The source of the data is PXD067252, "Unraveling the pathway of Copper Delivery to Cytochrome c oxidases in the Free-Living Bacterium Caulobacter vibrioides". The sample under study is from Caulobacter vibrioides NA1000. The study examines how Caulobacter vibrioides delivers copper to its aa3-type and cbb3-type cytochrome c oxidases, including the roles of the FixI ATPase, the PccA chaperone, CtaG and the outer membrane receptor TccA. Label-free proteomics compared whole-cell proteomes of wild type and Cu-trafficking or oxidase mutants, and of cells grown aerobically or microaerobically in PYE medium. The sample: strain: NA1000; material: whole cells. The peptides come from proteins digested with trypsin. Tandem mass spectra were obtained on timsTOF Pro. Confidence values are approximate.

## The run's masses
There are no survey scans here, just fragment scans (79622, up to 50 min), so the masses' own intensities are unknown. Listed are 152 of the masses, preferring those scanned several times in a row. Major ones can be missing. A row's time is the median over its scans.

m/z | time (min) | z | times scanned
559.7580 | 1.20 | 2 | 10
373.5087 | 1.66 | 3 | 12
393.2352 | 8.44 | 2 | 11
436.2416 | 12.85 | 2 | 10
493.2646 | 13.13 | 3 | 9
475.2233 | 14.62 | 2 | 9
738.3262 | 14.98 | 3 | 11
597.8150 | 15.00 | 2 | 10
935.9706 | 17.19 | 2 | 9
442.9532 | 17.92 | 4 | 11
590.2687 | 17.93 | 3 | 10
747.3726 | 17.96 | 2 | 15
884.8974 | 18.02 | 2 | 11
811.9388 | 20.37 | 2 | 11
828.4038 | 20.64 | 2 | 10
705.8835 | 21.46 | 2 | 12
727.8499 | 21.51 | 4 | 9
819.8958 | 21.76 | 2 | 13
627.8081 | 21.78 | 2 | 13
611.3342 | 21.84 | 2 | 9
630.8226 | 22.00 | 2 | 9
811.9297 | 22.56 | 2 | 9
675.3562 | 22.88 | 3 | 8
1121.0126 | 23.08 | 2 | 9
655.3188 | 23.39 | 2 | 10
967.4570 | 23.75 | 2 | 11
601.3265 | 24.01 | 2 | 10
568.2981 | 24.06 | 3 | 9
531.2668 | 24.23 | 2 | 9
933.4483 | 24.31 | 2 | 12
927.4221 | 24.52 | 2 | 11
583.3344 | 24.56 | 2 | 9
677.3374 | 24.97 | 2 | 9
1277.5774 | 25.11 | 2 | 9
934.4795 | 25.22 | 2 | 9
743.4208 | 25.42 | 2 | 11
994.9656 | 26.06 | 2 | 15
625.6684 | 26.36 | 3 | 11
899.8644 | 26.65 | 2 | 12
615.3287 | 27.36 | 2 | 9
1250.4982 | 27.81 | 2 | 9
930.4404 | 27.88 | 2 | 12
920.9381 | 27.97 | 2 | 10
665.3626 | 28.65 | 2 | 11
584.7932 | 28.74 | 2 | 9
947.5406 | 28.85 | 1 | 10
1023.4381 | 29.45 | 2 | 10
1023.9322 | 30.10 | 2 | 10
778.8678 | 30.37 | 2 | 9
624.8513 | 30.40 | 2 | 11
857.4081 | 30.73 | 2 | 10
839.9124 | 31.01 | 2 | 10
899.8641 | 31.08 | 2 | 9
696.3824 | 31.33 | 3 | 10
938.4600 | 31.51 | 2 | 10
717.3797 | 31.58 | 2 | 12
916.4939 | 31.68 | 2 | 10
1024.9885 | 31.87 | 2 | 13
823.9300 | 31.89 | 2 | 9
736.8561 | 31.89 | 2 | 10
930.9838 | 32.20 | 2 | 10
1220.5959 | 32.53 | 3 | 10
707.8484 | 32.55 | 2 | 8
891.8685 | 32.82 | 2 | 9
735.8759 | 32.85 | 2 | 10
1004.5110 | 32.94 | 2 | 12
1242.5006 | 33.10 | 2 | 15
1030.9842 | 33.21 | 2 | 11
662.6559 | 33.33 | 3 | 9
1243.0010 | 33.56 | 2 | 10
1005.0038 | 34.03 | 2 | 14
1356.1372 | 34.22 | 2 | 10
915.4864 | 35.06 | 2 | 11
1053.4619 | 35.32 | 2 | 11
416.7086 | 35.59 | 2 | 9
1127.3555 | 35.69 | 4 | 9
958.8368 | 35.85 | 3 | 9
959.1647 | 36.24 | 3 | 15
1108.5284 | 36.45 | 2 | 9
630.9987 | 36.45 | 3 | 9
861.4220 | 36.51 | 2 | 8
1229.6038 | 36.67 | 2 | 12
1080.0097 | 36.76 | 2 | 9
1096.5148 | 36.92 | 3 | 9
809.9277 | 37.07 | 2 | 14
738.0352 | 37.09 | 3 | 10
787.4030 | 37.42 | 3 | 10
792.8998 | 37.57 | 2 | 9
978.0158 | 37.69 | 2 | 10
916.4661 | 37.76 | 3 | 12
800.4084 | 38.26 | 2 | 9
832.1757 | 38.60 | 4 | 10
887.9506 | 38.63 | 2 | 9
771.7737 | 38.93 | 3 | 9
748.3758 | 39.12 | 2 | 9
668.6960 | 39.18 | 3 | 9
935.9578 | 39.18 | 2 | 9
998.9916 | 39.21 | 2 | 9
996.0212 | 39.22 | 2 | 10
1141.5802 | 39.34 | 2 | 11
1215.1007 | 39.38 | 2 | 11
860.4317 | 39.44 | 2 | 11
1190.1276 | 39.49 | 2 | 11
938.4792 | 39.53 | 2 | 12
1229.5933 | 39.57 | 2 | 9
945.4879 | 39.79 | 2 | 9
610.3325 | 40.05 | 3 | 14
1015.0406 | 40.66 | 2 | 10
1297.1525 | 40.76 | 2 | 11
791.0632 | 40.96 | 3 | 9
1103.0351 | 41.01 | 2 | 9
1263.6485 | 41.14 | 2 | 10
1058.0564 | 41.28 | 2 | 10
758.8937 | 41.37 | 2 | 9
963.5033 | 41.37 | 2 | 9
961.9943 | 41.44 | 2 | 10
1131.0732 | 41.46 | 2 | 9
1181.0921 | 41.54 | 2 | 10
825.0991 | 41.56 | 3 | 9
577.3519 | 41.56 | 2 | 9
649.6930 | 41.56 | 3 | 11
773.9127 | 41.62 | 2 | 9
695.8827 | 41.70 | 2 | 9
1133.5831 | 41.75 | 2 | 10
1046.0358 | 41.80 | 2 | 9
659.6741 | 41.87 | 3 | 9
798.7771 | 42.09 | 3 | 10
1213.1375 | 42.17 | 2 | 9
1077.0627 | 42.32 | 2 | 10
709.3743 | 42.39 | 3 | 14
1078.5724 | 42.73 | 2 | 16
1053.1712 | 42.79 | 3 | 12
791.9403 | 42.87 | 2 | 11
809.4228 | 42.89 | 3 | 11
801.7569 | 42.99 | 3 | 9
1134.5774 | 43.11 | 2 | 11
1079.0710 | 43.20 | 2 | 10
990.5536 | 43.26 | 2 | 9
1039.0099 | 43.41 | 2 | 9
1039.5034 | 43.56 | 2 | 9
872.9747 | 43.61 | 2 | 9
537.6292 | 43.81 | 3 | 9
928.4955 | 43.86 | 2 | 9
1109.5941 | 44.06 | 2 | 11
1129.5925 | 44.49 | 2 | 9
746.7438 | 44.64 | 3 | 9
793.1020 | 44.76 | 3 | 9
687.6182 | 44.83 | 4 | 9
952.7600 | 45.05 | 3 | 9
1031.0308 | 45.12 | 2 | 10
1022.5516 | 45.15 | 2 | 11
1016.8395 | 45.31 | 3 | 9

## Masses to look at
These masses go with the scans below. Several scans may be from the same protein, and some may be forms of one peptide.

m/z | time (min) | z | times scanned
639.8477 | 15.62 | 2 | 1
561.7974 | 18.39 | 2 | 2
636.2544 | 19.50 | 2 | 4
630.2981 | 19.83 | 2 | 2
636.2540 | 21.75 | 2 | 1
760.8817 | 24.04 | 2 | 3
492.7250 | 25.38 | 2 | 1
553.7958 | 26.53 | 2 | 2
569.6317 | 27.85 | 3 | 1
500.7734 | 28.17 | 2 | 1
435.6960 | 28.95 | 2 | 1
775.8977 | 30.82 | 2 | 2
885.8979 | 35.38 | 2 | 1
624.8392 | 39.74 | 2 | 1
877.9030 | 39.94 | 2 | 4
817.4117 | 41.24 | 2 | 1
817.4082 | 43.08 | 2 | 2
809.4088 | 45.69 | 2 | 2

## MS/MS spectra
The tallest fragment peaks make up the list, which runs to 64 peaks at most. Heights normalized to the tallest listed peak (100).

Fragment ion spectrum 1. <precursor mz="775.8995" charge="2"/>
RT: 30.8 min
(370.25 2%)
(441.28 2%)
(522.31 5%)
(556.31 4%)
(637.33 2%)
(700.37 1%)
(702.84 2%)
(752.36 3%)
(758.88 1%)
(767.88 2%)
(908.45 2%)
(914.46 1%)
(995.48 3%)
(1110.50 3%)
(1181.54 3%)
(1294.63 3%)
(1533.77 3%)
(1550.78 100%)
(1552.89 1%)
First choice: KQIADSGVDDSIFR (prob. 99%)
Assignments:
ion	m/z
y4	522.31
y6	752.36
y8	908.45
y9	995.48
y10	1110.50
y11	1181.54
y12	1294.63
b3	370.25
b4	441.28
b5	556.31
b7	700.37
b9	914.46
y13-H2O²⁺	702.84
precursor	1550.78

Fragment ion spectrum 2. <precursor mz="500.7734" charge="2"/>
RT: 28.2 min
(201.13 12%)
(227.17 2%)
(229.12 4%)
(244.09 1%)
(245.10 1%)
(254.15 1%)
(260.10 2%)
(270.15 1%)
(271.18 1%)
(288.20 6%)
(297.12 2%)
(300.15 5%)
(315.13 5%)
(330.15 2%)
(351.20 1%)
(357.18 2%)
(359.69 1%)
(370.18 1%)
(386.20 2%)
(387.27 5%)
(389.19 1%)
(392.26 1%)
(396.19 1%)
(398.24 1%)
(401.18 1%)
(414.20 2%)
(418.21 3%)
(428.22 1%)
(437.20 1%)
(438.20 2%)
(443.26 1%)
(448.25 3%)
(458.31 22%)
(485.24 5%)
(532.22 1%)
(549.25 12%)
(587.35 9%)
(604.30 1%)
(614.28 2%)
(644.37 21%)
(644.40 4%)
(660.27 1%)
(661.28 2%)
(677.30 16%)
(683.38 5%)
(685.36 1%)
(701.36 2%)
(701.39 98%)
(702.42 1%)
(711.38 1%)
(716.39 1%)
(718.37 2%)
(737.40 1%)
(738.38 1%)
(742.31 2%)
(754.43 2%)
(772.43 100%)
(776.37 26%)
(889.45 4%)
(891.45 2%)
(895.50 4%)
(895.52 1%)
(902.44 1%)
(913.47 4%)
First choice: DLAGGEAVIR (prob. 99%)
Assignments:
ion	m/z
y2	288.20
y3	387.27
y4	458.31
y5	587.35
y6	644.37
y7	701.39
y7²⁺	351.20
y8	772.43
y9²⁺	443.26
b2	229.12
b3	300.15
b4	357.18
b5	414.20
b7	614.28
y2-NH3	271.18
y7-H2O	683.38
y8-H2O	754.43
b5-H2O	396.19
a2	201.13
a5	386.20
Likely also present: LLVQMQDR/2 at m/z 501.77, with b2 227.17, y4 549.25, y5 677.30, y6 776.37, y7 889.45

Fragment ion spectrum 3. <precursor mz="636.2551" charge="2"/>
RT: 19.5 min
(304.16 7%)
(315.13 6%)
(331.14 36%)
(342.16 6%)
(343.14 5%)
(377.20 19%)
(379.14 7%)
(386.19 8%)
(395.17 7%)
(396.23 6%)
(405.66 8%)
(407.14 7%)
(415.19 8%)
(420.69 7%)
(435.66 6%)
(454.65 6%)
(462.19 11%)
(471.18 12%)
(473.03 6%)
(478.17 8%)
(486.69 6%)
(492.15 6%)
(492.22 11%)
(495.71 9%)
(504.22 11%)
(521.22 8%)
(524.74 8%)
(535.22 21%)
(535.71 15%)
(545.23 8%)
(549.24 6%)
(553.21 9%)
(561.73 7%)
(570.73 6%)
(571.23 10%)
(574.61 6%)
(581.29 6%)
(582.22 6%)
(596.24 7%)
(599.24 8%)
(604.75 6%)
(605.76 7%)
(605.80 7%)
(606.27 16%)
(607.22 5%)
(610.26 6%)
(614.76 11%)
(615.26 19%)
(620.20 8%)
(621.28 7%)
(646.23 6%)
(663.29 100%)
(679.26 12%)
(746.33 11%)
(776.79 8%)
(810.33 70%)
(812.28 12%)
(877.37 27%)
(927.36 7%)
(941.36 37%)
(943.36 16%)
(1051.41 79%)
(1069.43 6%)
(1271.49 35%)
First choice: MAQMM(ox)GGGDMAR (prob. 99%)
Assignments:
ion	m/z
y3	377.20
y4	492.22
y5	549.24
y6	606.27
y7	663.29
y8	810.33
y8²⁺	405.66
y9	941.36
y9²⁺	471.18
y10	1069.43
y10²⁺	535.22
y11²⁺	570.73
b3	331.14
y8-CH4SO	746.33
y9-CH4SO	877.37
y10-H2O	1051.41
y11-H2O²⁺	561.73
int(QMM(ox))	407.14

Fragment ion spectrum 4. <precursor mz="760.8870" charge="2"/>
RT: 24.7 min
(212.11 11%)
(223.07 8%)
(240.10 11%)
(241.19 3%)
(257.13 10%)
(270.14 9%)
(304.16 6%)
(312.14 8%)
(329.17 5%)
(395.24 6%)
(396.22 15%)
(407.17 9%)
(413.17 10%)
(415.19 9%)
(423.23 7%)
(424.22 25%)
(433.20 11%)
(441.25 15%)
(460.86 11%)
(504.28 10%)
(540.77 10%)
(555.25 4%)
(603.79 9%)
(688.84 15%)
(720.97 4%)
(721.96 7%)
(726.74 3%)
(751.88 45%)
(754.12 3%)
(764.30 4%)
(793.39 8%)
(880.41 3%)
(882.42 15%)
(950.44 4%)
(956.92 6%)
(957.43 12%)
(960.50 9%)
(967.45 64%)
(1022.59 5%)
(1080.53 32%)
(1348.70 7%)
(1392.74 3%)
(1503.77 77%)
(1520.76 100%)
First choice: QQAIISSMTKEER (prob. 99%)
Assignments:
ion	m/z
y2	304.16
y3	433.20
y6	793.39
y7	880.41
y8	967.45
y9	1080.53
y9²⁺	540.77
y12	1392.74
b2	257.13
b4	441.25
b9	960.50
y3-H2O	415.19
y8-NH3	950.44
b2-NH3	240.10
b4-H2O	423.23
b4-NH3	424.22
precursor-H2O²⁺	751.88
precursor	1520.76

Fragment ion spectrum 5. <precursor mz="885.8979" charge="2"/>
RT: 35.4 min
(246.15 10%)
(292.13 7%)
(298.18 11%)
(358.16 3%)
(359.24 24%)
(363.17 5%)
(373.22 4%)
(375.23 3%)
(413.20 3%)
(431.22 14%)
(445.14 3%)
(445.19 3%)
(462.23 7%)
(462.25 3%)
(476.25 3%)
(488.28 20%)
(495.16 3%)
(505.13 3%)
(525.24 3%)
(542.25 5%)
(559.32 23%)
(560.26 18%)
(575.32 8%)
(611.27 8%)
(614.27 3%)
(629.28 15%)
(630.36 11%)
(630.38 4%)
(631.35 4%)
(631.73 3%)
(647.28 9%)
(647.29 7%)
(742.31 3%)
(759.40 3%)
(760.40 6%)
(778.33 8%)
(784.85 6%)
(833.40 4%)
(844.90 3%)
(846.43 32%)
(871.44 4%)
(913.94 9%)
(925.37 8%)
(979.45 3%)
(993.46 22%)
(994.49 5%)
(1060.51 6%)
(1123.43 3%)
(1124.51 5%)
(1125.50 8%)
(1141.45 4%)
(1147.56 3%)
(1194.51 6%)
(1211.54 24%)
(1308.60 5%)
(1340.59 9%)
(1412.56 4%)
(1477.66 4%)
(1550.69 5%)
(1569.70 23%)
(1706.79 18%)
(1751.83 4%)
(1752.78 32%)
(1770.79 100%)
First choice: TTLDESMM(ox)SEAAEIAR (prob. 99%)
Assignments:
ion	m/z
y2	246.15
y3	359.24
y4	488.28
y5	559.32
y6	630.36
y7	759.40
y8	846.43
y9	993.46
y10	1124.51
y11	1211.54
y12	1340.59
y14²⁺	784.85
b4	431.22
b5	560.26
b6	647.29
b7	778.33
b8	925.37
b10	1141.45
b13	1412.56
y10-CH4SO	1060.51
y11-NH3	1194.51
y14-H2O	1550.69
b3-H2O	298.18
b4-H2O	413.20
b5-H2O	542.25
b6-H2O	629.28
b10-H2O	1123.43
precursor	1770.79
int(LDES)	445.19
int(ESMM(ox))	495.16

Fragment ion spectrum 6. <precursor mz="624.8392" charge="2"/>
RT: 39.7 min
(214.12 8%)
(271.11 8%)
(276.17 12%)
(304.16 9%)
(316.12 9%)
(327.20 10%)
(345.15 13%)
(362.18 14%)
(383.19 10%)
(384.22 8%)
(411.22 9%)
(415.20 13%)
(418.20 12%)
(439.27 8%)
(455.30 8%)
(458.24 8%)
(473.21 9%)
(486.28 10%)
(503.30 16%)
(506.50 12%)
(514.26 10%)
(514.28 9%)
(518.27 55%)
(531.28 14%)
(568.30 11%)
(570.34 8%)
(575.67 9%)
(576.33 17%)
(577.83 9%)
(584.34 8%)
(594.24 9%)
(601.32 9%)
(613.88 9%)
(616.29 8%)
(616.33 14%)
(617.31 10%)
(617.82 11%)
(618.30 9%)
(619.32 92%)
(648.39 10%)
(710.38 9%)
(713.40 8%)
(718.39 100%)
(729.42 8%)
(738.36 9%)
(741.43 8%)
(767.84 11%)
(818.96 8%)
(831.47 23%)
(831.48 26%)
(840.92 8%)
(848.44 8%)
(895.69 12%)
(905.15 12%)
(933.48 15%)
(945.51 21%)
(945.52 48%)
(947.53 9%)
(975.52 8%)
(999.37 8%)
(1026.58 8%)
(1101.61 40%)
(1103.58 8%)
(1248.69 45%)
First choice: FGVNLVTGWQK (prob. 99%)
Assignments:
ion	m/z
y4	518.27
y5	619.32
y6	718.39
y7	831.47
y8	945.52
y10	1101.61
b3	304.16
b4	418.20
b5	531.28
y9-H2O	1026.58
y9-NH3²⁺	514.28
b5-NH3	514.26
b7-H2O	713.40
a3	276.17
a5	503.30
precursor-NH3²⁺	616.33
int(VNL)	327.20
int(TGW)	345.15
int(GVNL)	384.22
int(TGWQ)	473.21

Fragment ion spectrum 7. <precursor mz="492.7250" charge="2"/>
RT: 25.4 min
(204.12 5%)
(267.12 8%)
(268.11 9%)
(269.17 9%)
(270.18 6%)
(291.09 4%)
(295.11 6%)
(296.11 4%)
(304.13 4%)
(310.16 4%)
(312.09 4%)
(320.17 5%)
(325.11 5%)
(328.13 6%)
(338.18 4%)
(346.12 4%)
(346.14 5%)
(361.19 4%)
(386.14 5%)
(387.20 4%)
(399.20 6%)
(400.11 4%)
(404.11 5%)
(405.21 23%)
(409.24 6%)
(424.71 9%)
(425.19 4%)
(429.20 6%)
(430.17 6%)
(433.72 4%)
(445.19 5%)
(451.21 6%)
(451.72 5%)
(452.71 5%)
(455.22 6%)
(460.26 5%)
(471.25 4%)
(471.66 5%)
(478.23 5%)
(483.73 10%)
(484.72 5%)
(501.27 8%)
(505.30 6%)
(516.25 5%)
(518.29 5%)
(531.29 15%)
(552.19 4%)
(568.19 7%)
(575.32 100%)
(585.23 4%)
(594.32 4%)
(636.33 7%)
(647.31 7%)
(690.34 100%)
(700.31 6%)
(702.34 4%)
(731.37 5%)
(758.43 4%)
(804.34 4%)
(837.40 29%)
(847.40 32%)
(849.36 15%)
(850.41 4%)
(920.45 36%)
First choice: M(ox)FDGLTER (prob. 99%)
Assignments:
ion	m/z
y3	405.21
y4	518.29
y5	575.32
y6	690.34
y7	837.40
b2	295.11
y3-H2O	387.20
y4-NH3	501.27
b3-CH4SO	346.14
b5-CH4SO	516.25
a2	267.12
precursor-H2O²⁺	483.73

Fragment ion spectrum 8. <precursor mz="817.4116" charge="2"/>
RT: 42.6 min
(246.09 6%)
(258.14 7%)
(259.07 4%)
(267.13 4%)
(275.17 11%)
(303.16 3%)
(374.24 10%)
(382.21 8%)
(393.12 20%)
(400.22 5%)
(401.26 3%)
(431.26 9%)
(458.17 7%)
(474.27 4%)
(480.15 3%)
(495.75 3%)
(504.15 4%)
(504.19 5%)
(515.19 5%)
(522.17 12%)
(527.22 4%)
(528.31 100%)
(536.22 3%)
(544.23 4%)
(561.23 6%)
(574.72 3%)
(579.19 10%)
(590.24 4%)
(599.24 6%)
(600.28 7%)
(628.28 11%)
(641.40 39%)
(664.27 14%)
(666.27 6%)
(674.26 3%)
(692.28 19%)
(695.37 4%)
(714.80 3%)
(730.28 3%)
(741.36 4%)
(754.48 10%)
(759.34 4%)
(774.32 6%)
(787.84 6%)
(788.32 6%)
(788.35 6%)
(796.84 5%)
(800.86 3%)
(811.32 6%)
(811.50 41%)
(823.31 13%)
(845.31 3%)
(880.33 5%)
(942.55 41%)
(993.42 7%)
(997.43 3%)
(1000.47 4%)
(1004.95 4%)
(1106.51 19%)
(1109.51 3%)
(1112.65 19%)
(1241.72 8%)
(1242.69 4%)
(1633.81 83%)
First choice: MGGM(ox)EGIMGLLPGVQK (prob. 75%) / M(ox)GGMEGIMGLLPGVQK (prob. 25%)
Assignments (best match):
ion	m/z
y2	275.17
y3	374.24
y4	431.26
y5	528.31
y6	641.40
y7	754.48
y8	811.50
y9	942.55
y11	1112.65
b3	246.09
b4	393.12
b5	522.17
b6	579.19
b7	692.28
b8	823.31
b9	880.33
b10	993.42
b11	1106.51
y2-NH3	258.14
b5-CH4SO	458.17
b5-H2O	504.15
b6-CH4SO	515.19
b7-CH4SO	628.28
b7-H2O	674.26
precursor	1633.81
int(PGVQ)	382.21

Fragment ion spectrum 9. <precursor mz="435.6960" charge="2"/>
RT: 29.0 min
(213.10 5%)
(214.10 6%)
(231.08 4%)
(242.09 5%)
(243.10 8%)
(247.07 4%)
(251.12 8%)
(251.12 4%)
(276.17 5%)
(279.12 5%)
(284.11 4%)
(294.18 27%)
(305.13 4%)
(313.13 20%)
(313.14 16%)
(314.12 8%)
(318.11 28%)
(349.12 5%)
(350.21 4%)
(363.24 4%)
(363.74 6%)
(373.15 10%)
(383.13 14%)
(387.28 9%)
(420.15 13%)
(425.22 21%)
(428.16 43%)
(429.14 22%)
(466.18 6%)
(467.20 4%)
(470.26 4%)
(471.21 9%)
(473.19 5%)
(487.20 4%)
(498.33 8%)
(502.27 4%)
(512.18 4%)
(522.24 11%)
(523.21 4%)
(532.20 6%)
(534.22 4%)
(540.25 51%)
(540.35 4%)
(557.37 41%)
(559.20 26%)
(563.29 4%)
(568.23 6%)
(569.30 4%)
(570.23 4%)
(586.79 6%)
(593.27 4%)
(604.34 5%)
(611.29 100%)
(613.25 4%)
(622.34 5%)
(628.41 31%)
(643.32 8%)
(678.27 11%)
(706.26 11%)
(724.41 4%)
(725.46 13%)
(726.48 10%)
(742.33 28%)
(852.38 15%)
First choice: QMADMFK (prob. 99%)
Assignments:
ion	m/z
y2	294.18
y3	425.22
y4	540.25
y5	611.29
y6	742.33
y2-H2O	276.17
y4-H2O	522.24
y4-NH3	523.21
y5-H2O	593.27
b2-H2O	242.09
b3-H2O	313.13
b3-NH3	314.12
b4-H2O	428.16
b4-NH3	429.14
b5-H2O	559.20
b6-H2O	706.26
int(MF-CO)	251.12
int(MF)	279.12
int(MAD)	318.11

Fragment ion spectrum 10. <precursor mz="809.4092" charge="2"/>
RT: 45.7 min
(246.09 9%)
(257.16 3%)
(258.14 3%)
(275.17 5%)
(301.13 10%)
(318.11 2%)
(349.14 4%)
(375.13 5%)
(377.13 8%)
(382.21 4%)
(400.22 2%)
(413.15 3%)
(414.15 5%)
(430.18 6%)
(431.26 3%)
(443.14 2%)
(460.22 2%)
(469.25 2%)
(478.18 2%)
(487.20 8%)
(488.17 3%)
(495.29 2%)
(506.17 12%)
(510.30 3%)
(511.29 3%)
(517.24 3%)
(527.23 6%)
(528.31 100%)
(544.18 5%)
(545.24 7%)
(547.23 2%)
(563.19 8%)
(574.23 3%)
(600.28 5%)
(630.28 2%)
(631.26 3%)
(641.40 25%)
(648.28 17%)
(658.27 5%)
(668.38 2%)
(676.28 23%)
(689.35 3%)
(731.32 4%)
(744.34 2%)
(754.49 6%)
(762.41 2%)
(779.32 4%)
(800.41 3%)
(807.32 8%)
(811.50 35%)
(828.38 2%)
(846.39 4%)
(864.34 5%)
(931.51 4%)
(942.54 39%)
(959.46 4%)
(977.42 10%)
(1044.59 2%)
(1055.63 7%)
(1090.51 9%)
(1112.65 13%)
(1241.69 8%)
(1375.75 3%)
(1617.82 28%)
First choice: MGGMEGIMGLLPGVQK (prob. 99%)
Assignments:
ion	m/z
y2	275.17
y4	431.26
y5	528.31
y6	641.40
y7	754.49
y8	811.50
y9	942.54
y10	1055.63
y11	1112.65
y12	1241.69
b3	246.09
b4	377.13
b5	506.17
b6	563.19
b7	676.28
b8	807.32
b9	864.34
b10	977.42
b11	1090.51
y2-H2O	257.16
y2-NH3	258.14
y5-NH3	511.29
b5-H2O	488.17
b7-H2O	658.27
a4	349.14
a5	478.18
a7	648.28
a8	779.32
precursor-H2O²⁺	800.41
precursor	1617.82
int(GME)	318.11
int(GGME)	375.13
int(PGVQ)	382.21

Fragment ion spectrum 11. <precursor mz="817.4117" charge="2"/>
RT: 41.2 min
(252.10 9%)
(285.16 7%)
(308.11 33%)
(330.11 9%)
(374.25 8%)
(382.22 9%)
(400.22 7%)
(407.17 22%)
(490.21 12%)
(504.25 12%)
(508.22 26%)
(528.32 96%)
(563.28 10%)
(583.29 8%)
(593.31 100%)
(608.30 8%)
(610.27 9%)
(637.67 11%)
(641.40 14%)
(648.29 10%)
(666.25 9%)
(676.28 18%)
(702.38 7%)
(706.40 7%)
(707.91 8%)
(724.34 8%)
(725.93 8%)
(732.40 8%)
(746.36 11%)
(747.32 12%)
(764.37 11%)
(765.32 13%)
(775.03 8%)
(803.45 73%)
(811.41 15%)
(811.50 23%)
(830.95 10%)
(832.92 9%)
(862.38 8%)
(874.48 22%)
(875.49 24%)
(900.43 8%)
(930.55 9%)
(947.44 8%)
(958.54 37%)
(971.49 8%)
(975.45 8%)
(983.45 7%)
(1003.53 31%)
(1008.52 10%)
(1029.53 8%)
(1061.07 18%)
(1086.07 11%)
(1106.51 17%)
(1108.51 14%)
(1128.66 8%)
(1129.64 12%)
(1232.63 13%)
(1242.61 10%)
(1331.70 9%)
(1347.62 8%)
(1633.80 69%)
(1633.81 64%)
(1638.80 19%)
Against scan 10, this peptide measures about 16.00 Da heavier. The peaks in common include that scan's b7, y5, y6 and y8. Moved by the same mass: that scan's b11 to 1106.51, y9 to 958.54, y11 to 1128.66.
First choice: MGGMEGIM(ox)GLLPGVQK (prob. 90%)
Assignments:
ion	m/z
y3	374.25
y5	528.32
y6	641.40
y8	811.50
y9	958.54
y11	1128.66
b7	676.28
b11	1106.51
a7	648.29
precursor	1633.81

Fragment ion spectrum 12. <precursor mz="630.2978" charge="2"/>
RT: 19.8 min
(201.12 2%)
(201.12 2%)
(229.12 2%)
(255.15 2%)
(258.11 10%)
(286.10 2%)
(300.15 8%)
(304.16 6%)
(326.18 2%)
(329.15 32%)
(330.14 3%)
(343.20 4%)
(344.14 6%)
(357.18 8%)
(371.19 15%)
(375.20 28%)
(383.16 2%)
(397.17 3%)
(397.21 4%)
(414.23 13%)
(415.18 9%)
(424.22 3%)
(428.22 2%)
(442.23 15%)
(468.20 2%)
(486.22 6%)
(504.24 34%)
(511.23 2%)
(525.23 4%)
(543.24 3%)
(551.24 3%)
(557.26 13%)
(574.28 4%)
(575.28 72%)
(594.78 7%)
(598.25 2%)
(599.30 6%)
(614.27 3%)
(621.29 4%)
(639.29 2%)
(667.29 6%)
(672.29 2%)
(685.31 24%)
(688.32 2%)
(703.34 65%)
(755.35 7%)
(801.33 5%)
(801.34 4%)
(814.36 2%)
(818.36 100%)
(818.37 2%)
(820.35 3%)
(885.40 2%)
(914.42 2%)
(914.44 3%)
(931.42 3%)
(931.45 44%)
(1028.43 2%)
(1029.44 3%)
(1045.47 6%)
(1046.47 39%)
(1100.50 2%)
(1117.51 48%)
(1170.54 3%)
First choice: AAADLDQAEAER (prob. 99%)
Assignments:
ion	m/z
y2	304.16
y3	375.20
y4	504.24
y5	575.28
y6	703.34
y7	818.36
y8	931.45
y9	1046.47
y10	1117.51
y11²⁺	594.78
b4	329.15
b5	442.23
b6	557.26
b7	685.31
b9	885.40
y7-NH3	801.34
y8-NH3	914.42
y9-NH3	1029.44
y11-H2O	1170.54
b5-H2O	424.22
a5	414.23
precursor-H2O²⁺	621.29
int(DL-CO)	201.12
int(DL)	229.12
int(AAD)	258.11
int(DLD)	344.14
int(LDQ)	357.18
int(AADL)	371.19
int(ADLD)	415.18
int(LDQA)	428.22

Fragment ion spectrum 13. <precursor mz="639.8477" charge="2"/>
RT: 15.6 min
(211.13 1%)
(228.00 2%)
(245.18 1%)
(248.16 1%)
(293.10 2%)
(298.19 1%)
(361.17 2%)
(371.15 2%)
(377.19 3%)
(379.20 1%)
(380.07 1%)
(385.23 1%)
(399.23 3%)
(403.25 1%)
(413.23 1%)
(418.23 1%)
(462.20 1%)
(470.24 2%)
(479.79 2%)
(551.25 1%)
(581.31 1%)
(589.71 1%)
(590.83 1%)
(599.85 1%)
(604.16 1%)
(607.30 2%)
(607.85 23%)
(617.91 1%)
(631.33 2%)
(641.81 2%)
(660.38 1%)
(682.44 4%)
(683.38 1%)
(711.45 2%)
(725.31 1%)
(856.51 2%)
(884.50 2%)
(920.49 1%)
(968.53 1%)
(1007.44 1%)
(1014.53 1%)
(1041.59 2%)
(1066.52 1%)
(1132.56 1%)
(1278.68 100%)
First choice: RQQAIISSM(ox)TK (prob. 90%)
Assignments:
ion	m/z
y2	248.16
b3	413.23
b7²⁺	399.23
b8	884.50
b10	1132.56
y3-H2O	377.19
y5-H2O	551.25
a3	385.23
precursor-CH4SO²⁺	607.85
precursor-NH3²⁺	631.33
precursor	1278.68

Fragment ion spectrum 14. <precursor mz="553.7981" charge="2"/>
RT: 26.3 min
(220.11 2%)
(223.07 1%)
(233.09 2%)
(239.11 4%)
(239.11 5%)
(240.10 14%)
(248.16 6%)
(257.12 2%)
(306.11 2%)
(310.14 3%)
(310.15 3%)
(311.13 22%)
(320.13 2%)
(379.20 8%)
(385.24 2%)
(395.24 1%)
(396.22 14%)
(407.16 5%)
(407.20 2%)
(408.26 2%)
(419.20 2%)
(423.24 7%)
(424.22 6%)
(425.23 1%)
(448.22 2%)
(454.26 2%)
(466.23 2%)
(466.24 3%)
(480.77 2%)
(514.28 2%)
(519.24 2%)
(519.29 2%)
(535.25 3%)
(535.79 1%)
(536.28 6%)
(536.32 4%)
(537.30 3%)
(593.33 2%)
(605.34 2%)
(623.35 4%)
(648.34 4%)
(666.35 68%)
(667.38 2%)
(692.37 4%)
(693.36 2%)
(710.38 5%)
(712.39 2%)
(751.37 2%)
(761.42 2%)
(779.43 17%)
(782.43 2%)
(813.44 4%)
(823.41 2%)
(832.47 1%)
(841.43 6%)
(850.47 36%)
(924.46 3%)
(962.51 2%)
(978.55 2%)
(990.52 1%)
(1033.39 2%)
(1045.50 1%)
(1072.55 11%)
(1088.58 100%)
Compared with scan 4, this peptide measures about 414.18 Da lighter. Shared peaks include that scan's b2. Shifted by that mass: scan 4's y6 to 379.20 (y3 here), y7 to 466.23 (y4 here), y9 to 666.35 (y6 here).
First choice: QQAIISSMTK (prob. 99%)
Assignments:
ion	m/z
y2	248.16
y3	379.20
y4	466.23
y6	666.35
y7	779.43
y8	850.47
b2	257.12
y4-H2O	448.22
y5-H2O	535.25
y6-H2O	648.34
y7-H2O	761.42
y8-H2O	832.47
y9-H2O²⁺	480.77
b2-H2O	239.11
b2-NH3	240.10
b3-H2O	310.15
b3-NH3	311.13
b4-H2O	423.24
b4-NH3	424.22
b5-H2O	536.32
b5-NH3	537.30
b6-H2O	623.35
b7-H2O	710.38
b8-H2O	841.43
int(MT)	233.09
int(SMT)	320.13
int(AIIS)	385.24
int(SSMT)	407.16
int(ISSM)	419.20

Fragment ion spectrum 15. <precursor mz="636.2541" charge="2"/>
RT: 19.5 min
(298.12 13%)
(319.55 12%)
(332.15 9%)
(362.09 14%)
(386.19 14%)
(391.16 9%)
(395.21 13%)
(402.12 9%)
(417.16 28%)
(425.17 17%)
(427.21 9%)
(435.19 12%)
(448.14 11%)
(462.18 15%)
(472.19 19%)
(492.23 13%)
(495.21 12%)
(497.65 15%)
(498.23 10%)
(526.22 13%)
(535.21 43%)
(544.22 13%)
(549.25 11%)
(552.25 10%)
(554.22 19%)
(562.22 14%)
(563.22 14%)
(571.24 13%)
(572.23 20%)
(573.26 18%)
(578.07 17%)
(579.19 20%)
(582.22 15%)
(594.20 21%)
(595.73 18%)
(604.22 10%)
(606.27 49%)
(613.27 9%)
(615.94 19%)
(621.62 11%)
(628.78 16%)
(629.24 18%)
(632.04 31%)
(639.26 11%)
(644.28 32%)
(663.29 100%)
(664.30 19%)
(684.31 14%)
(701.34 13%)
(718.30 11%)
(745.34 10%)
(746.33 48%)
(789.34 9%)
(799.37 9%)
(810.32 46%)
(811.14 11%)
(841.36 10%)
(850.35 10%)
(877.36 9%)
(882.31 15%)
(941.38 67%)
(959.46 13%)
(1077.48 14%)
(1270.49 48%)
The same precursor as scan 3 and at about the same time. The peaks in common include scan 3's y4, y5, y6, y7, y8, y9 and y10²⁺.
First choice: MAQMM(ox)GGGDMAR (prob. 99%)
Assignments:
ion	m/z
y4	492.23
y5	549.25
y6	606.27
y7	663.29
y7²⁺	332.15
y8	810.32
y9	941.38
y10²⁺	535.21
b4	462.18
y8-CH4SO	746.33
y9-CH4SO	877.36
y10-H2O²⁺	526.22
y11-NH3²⁺	562.22

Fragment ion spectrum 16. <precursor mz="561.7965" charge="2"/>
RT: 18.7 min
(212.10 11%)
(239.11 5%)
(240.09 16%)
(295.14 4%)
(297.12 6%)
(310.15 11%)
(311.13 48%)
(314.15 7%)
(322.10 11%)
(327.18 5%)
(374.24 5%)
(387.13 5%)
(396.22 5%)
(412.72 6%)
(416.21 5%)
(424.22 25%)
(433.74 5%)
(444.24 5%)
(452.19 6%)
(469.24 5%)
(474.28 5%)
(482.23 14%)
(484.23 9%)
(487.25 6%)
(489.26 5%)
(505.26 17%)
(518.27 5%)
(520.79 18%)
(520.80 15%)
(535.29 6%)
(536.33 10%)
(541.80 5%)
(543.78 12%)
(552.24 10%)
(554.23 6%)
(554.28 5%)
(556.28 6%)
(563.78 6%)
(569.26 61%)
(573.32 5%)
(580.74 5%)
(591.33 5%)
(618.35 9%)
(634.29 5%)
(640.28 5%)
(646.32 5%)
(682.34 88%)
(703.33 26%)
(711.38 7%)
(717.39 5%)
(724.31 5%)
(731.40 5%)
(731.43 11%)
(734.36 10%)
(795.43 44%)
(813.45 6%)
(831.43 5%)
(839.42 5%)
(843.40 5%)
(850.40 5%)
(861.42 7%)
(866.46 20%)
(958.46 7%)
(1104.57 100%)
Relative to scan 14, this peptide measures about 16.00 Da heavier. Moved by the same mass: that scan's y4 to 482.23, y6 to 682.34, y7 to 795.43, y8 to 866.46.
First choice: QQAIISSM(ox)TK (prob. 99%)
Assignments:
ion	m/z
y4	482.23
y5	569.26
y6	682.34
y7	795.43
y8	866.46
y8²⁺	433.74
y5-CH4SO	505.26
y5-NH3	552.24
y6-CH4SO	618.35
y7-CH4SO	731.43
b2-H2O	239.11
b2-NH3	240.09
b3-H2O	310.15
b3-NH3	311.13
b4-NH3	424.22
b5-H2O	536.33
b9-H2O	958.46

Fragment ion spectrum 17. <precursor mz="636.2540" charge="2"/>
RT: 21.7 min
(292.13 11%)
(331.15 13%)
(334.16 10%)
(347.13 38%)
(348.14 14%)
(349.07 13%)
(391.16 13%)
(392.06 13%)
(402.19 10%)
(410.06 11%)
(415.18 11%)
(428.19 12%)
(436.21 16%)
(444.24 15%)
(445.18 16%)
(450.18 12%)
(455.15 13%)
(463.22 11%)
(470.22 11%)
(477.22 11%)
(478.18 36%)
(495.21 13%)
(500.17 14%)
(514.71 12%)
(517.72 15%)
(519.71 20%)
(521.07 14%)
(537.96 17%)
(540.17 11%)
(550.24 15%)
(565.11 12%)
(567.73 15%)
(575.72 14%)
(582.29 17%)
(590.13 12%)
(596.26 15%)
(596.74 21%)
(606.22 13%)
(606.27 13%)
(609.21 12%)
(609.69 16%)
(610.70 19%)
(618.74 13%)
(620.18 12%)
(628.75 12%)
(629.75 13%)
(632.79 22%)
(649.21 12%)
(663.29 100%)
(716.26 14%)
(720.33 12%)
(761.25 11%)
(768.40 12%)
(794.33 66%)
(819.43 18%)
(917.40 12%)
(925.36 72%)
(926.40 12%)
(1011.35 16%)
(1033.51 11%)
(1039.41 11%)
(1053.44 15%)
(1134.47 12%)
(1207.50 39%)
First choice: M(ox)AQMMGGGDMAR (prob. 90%)
Assignments:
ion	m/z
y6	606.27
y7	663.29
y8	794.33
y9	925.36
y10	1053.44
b3	347.13
b4	478.18
b5	609.21
b6-NH3	649.21
a4	450.18
int(AQM)	331.15

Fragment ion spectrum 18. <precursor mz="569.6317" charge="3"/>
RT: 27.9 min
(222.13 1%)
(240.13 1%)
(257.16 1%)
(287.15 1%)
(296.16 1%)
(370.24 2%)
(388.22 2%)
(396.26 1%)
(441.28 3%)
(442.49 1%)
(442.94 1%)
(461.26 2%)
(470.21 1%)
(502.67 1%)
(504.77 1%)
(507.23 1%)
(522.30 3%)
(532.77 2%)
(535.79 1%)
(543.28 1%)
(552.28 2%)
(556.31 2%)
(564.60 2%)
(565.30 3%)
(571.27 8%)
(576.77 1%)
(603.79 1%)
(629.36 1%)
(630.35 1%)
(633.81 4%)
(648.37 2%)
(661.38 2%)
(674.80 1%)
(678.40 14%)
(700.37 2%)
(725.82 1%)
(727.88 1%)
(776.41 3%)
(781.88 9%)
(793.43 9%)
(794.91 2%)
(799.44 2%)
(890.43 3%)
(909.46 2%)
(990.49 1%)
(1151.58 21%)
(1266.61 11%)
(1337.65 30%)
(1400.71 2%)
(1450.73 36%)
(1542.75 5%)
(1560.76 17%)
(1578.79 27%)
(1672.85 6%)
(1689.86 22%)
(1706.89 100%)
Relative to scan 1, this peptide measures about 156.09 Da heavier. Shared peaks include scan 1's b3, b4, b5 and b7. Moved by the same mass: scan 1's y4 to 678.40 (y5 here), y9 to 1151.58 (y10 here), y10 to 1266.61 (y11 here), y11 to 1337.65 (y12 here), y12 to 1450.73 (y13 here).
First choice: KQIADSGVDDSIFRR (prob. 99%)
Assignments:
ion	m/z
y5	678.40
y6	793.43
y9²⁺	532.77
y10	1151.58
y11	1266.61
y11²⁺	633.81
y12	1337.65
y13	1450.73
y14	1578.79
b2	257.16
b3	370.24
b4	441.28
b5	556.31
b7	700.37
b8	799.44
y3-NH3	461.26
y5-NH3	661.38
y6-NH3	776.41
y6-H2O²⁺	388.22
y8-NH3	990.49
y14-H2O	1560.76
b2-NH3	240.13
precursor	1706.89

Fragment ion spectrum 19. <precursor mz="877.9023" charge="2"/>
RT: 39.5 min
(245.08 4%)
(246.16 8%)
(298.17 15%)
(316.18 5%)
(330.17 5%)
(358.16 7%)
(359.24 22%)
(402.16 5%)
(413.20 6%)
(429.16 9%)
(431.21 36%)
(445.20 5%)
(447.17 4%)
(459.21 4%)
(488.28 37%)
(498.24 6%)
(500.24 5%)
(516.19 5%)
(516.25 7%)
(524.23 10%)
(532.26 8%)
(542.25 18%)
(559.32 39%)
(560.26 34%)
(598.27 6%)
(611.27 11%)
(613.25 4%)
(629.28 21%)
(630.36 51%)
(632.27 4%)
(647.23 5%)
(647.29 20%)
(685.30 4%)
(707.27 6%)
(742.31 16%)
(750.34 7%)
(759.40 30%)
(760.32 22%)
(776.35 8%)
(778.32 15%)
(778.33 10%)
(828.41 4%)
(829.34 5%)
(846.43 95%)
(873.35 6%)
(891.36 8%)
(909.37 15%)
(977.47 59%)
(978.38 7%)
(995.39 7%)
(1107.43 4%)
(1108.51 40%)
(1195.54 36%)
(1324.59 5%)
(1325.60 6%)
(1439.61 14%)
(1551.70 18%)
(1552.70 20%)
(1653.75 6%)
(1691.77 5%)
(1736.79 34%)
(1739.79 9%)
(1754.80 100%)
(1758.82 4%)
Compared with scan 5, this peptide measures about 15.99 Da lighter. Shared peaks include scan 5's b7, y2, y3, y4, y5, y6, y7 and y8. Moved by the same mass: scan 5's b8 to 909.37, y9 to 977.47, y10 to 1108.51, y11 to 1195.54, y12 to 1324.59.
First choice: TTLDESMMSEAAEIAR (prob. 99%)
Assignments:
ion	m/z
y2	246.16
y3	359.24
y4	488.28
y5	559.32
y6	630.36
y7	759.40
y8	846.43
y9	977.47
y10	1108.51
y11	1195.54
y11²⁺	598.27
y12	1324.59
y13	1439.61
y14	1552.70
y15	1653.75
b3	316.18
b4	431.21
b5	560.26
b6	647.29
b7	778.33
b8	909.37
b3-H2O	298.17
b4-H2O	413.20
b5-H2O	542.25
b6-H2O	629.28
b7-H2O	760.32
b8-H2O	891.36
b9-H2O	978.38
b10-H2O	1107.43
a5	532.26
precursor	1754.80
int(DE)	245.08
int(TLD)	330.17
int(LDE)	358.16
int(TLDE)	459.21
y12 iso1	1325.60

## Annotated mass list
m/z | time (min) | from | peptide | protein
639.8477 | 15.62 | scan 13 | RQQAIISSM(ox)TK | srp
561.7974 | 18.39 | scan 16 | QQAIISSM(ox)TK | srp
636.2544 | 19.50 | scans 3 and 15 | MAQMM(ox)GGGDMAR | srp
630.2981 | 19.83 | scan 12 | AAADLDQAEAER | srp
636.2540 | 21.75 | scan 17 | M(ox)AQMMGGGDMAR | srp
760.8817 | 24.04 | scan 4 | QQAIISSMTKEER | srp
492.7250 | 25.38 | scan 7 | M(ox)FDGLTER | srp
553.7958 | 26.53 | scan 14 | QQAIISSMTK | srp
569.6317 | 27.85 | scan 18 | KQIADSGVDDSIFRR | srp
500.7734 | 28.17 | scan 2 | DLAGGEAVIR | srp
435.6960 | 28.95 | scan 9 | QMADMFK | srp
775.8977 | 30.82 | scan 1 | KQIADSGVDDSIFR | srp
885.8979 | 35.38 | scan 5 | TTLDESMM(ox)SEAAEIAR | srp
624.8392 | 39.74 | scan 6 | FGVNLVTGWQK | rutA
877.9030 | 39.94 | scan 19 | TTLDESMMSEAAEIAR | srp
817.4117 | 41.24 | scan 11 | MGGMEGIM(ox)GLLPGVQK | srp
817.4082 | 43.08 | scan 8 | MGGM(ox)EGIMGLLPGVQK (site uncertain) | srp
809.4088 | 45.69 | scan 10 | MGGMEGIMGLLPGVQK | srp

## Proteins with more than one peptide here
- Scans 1, 2, 3, 4, 5, 7, 8, 9, 10, 11, 12, 13, 14, 15, 16, 17, 18 and 19: 12 peptides of Signal recognition particle protein (srp, A0A0H3CCF4). These scans cover residues 1-8, 57-66, 196-211, 308-319, 344-359, 362-389, 423-429 and 442-453 of its 508 residues.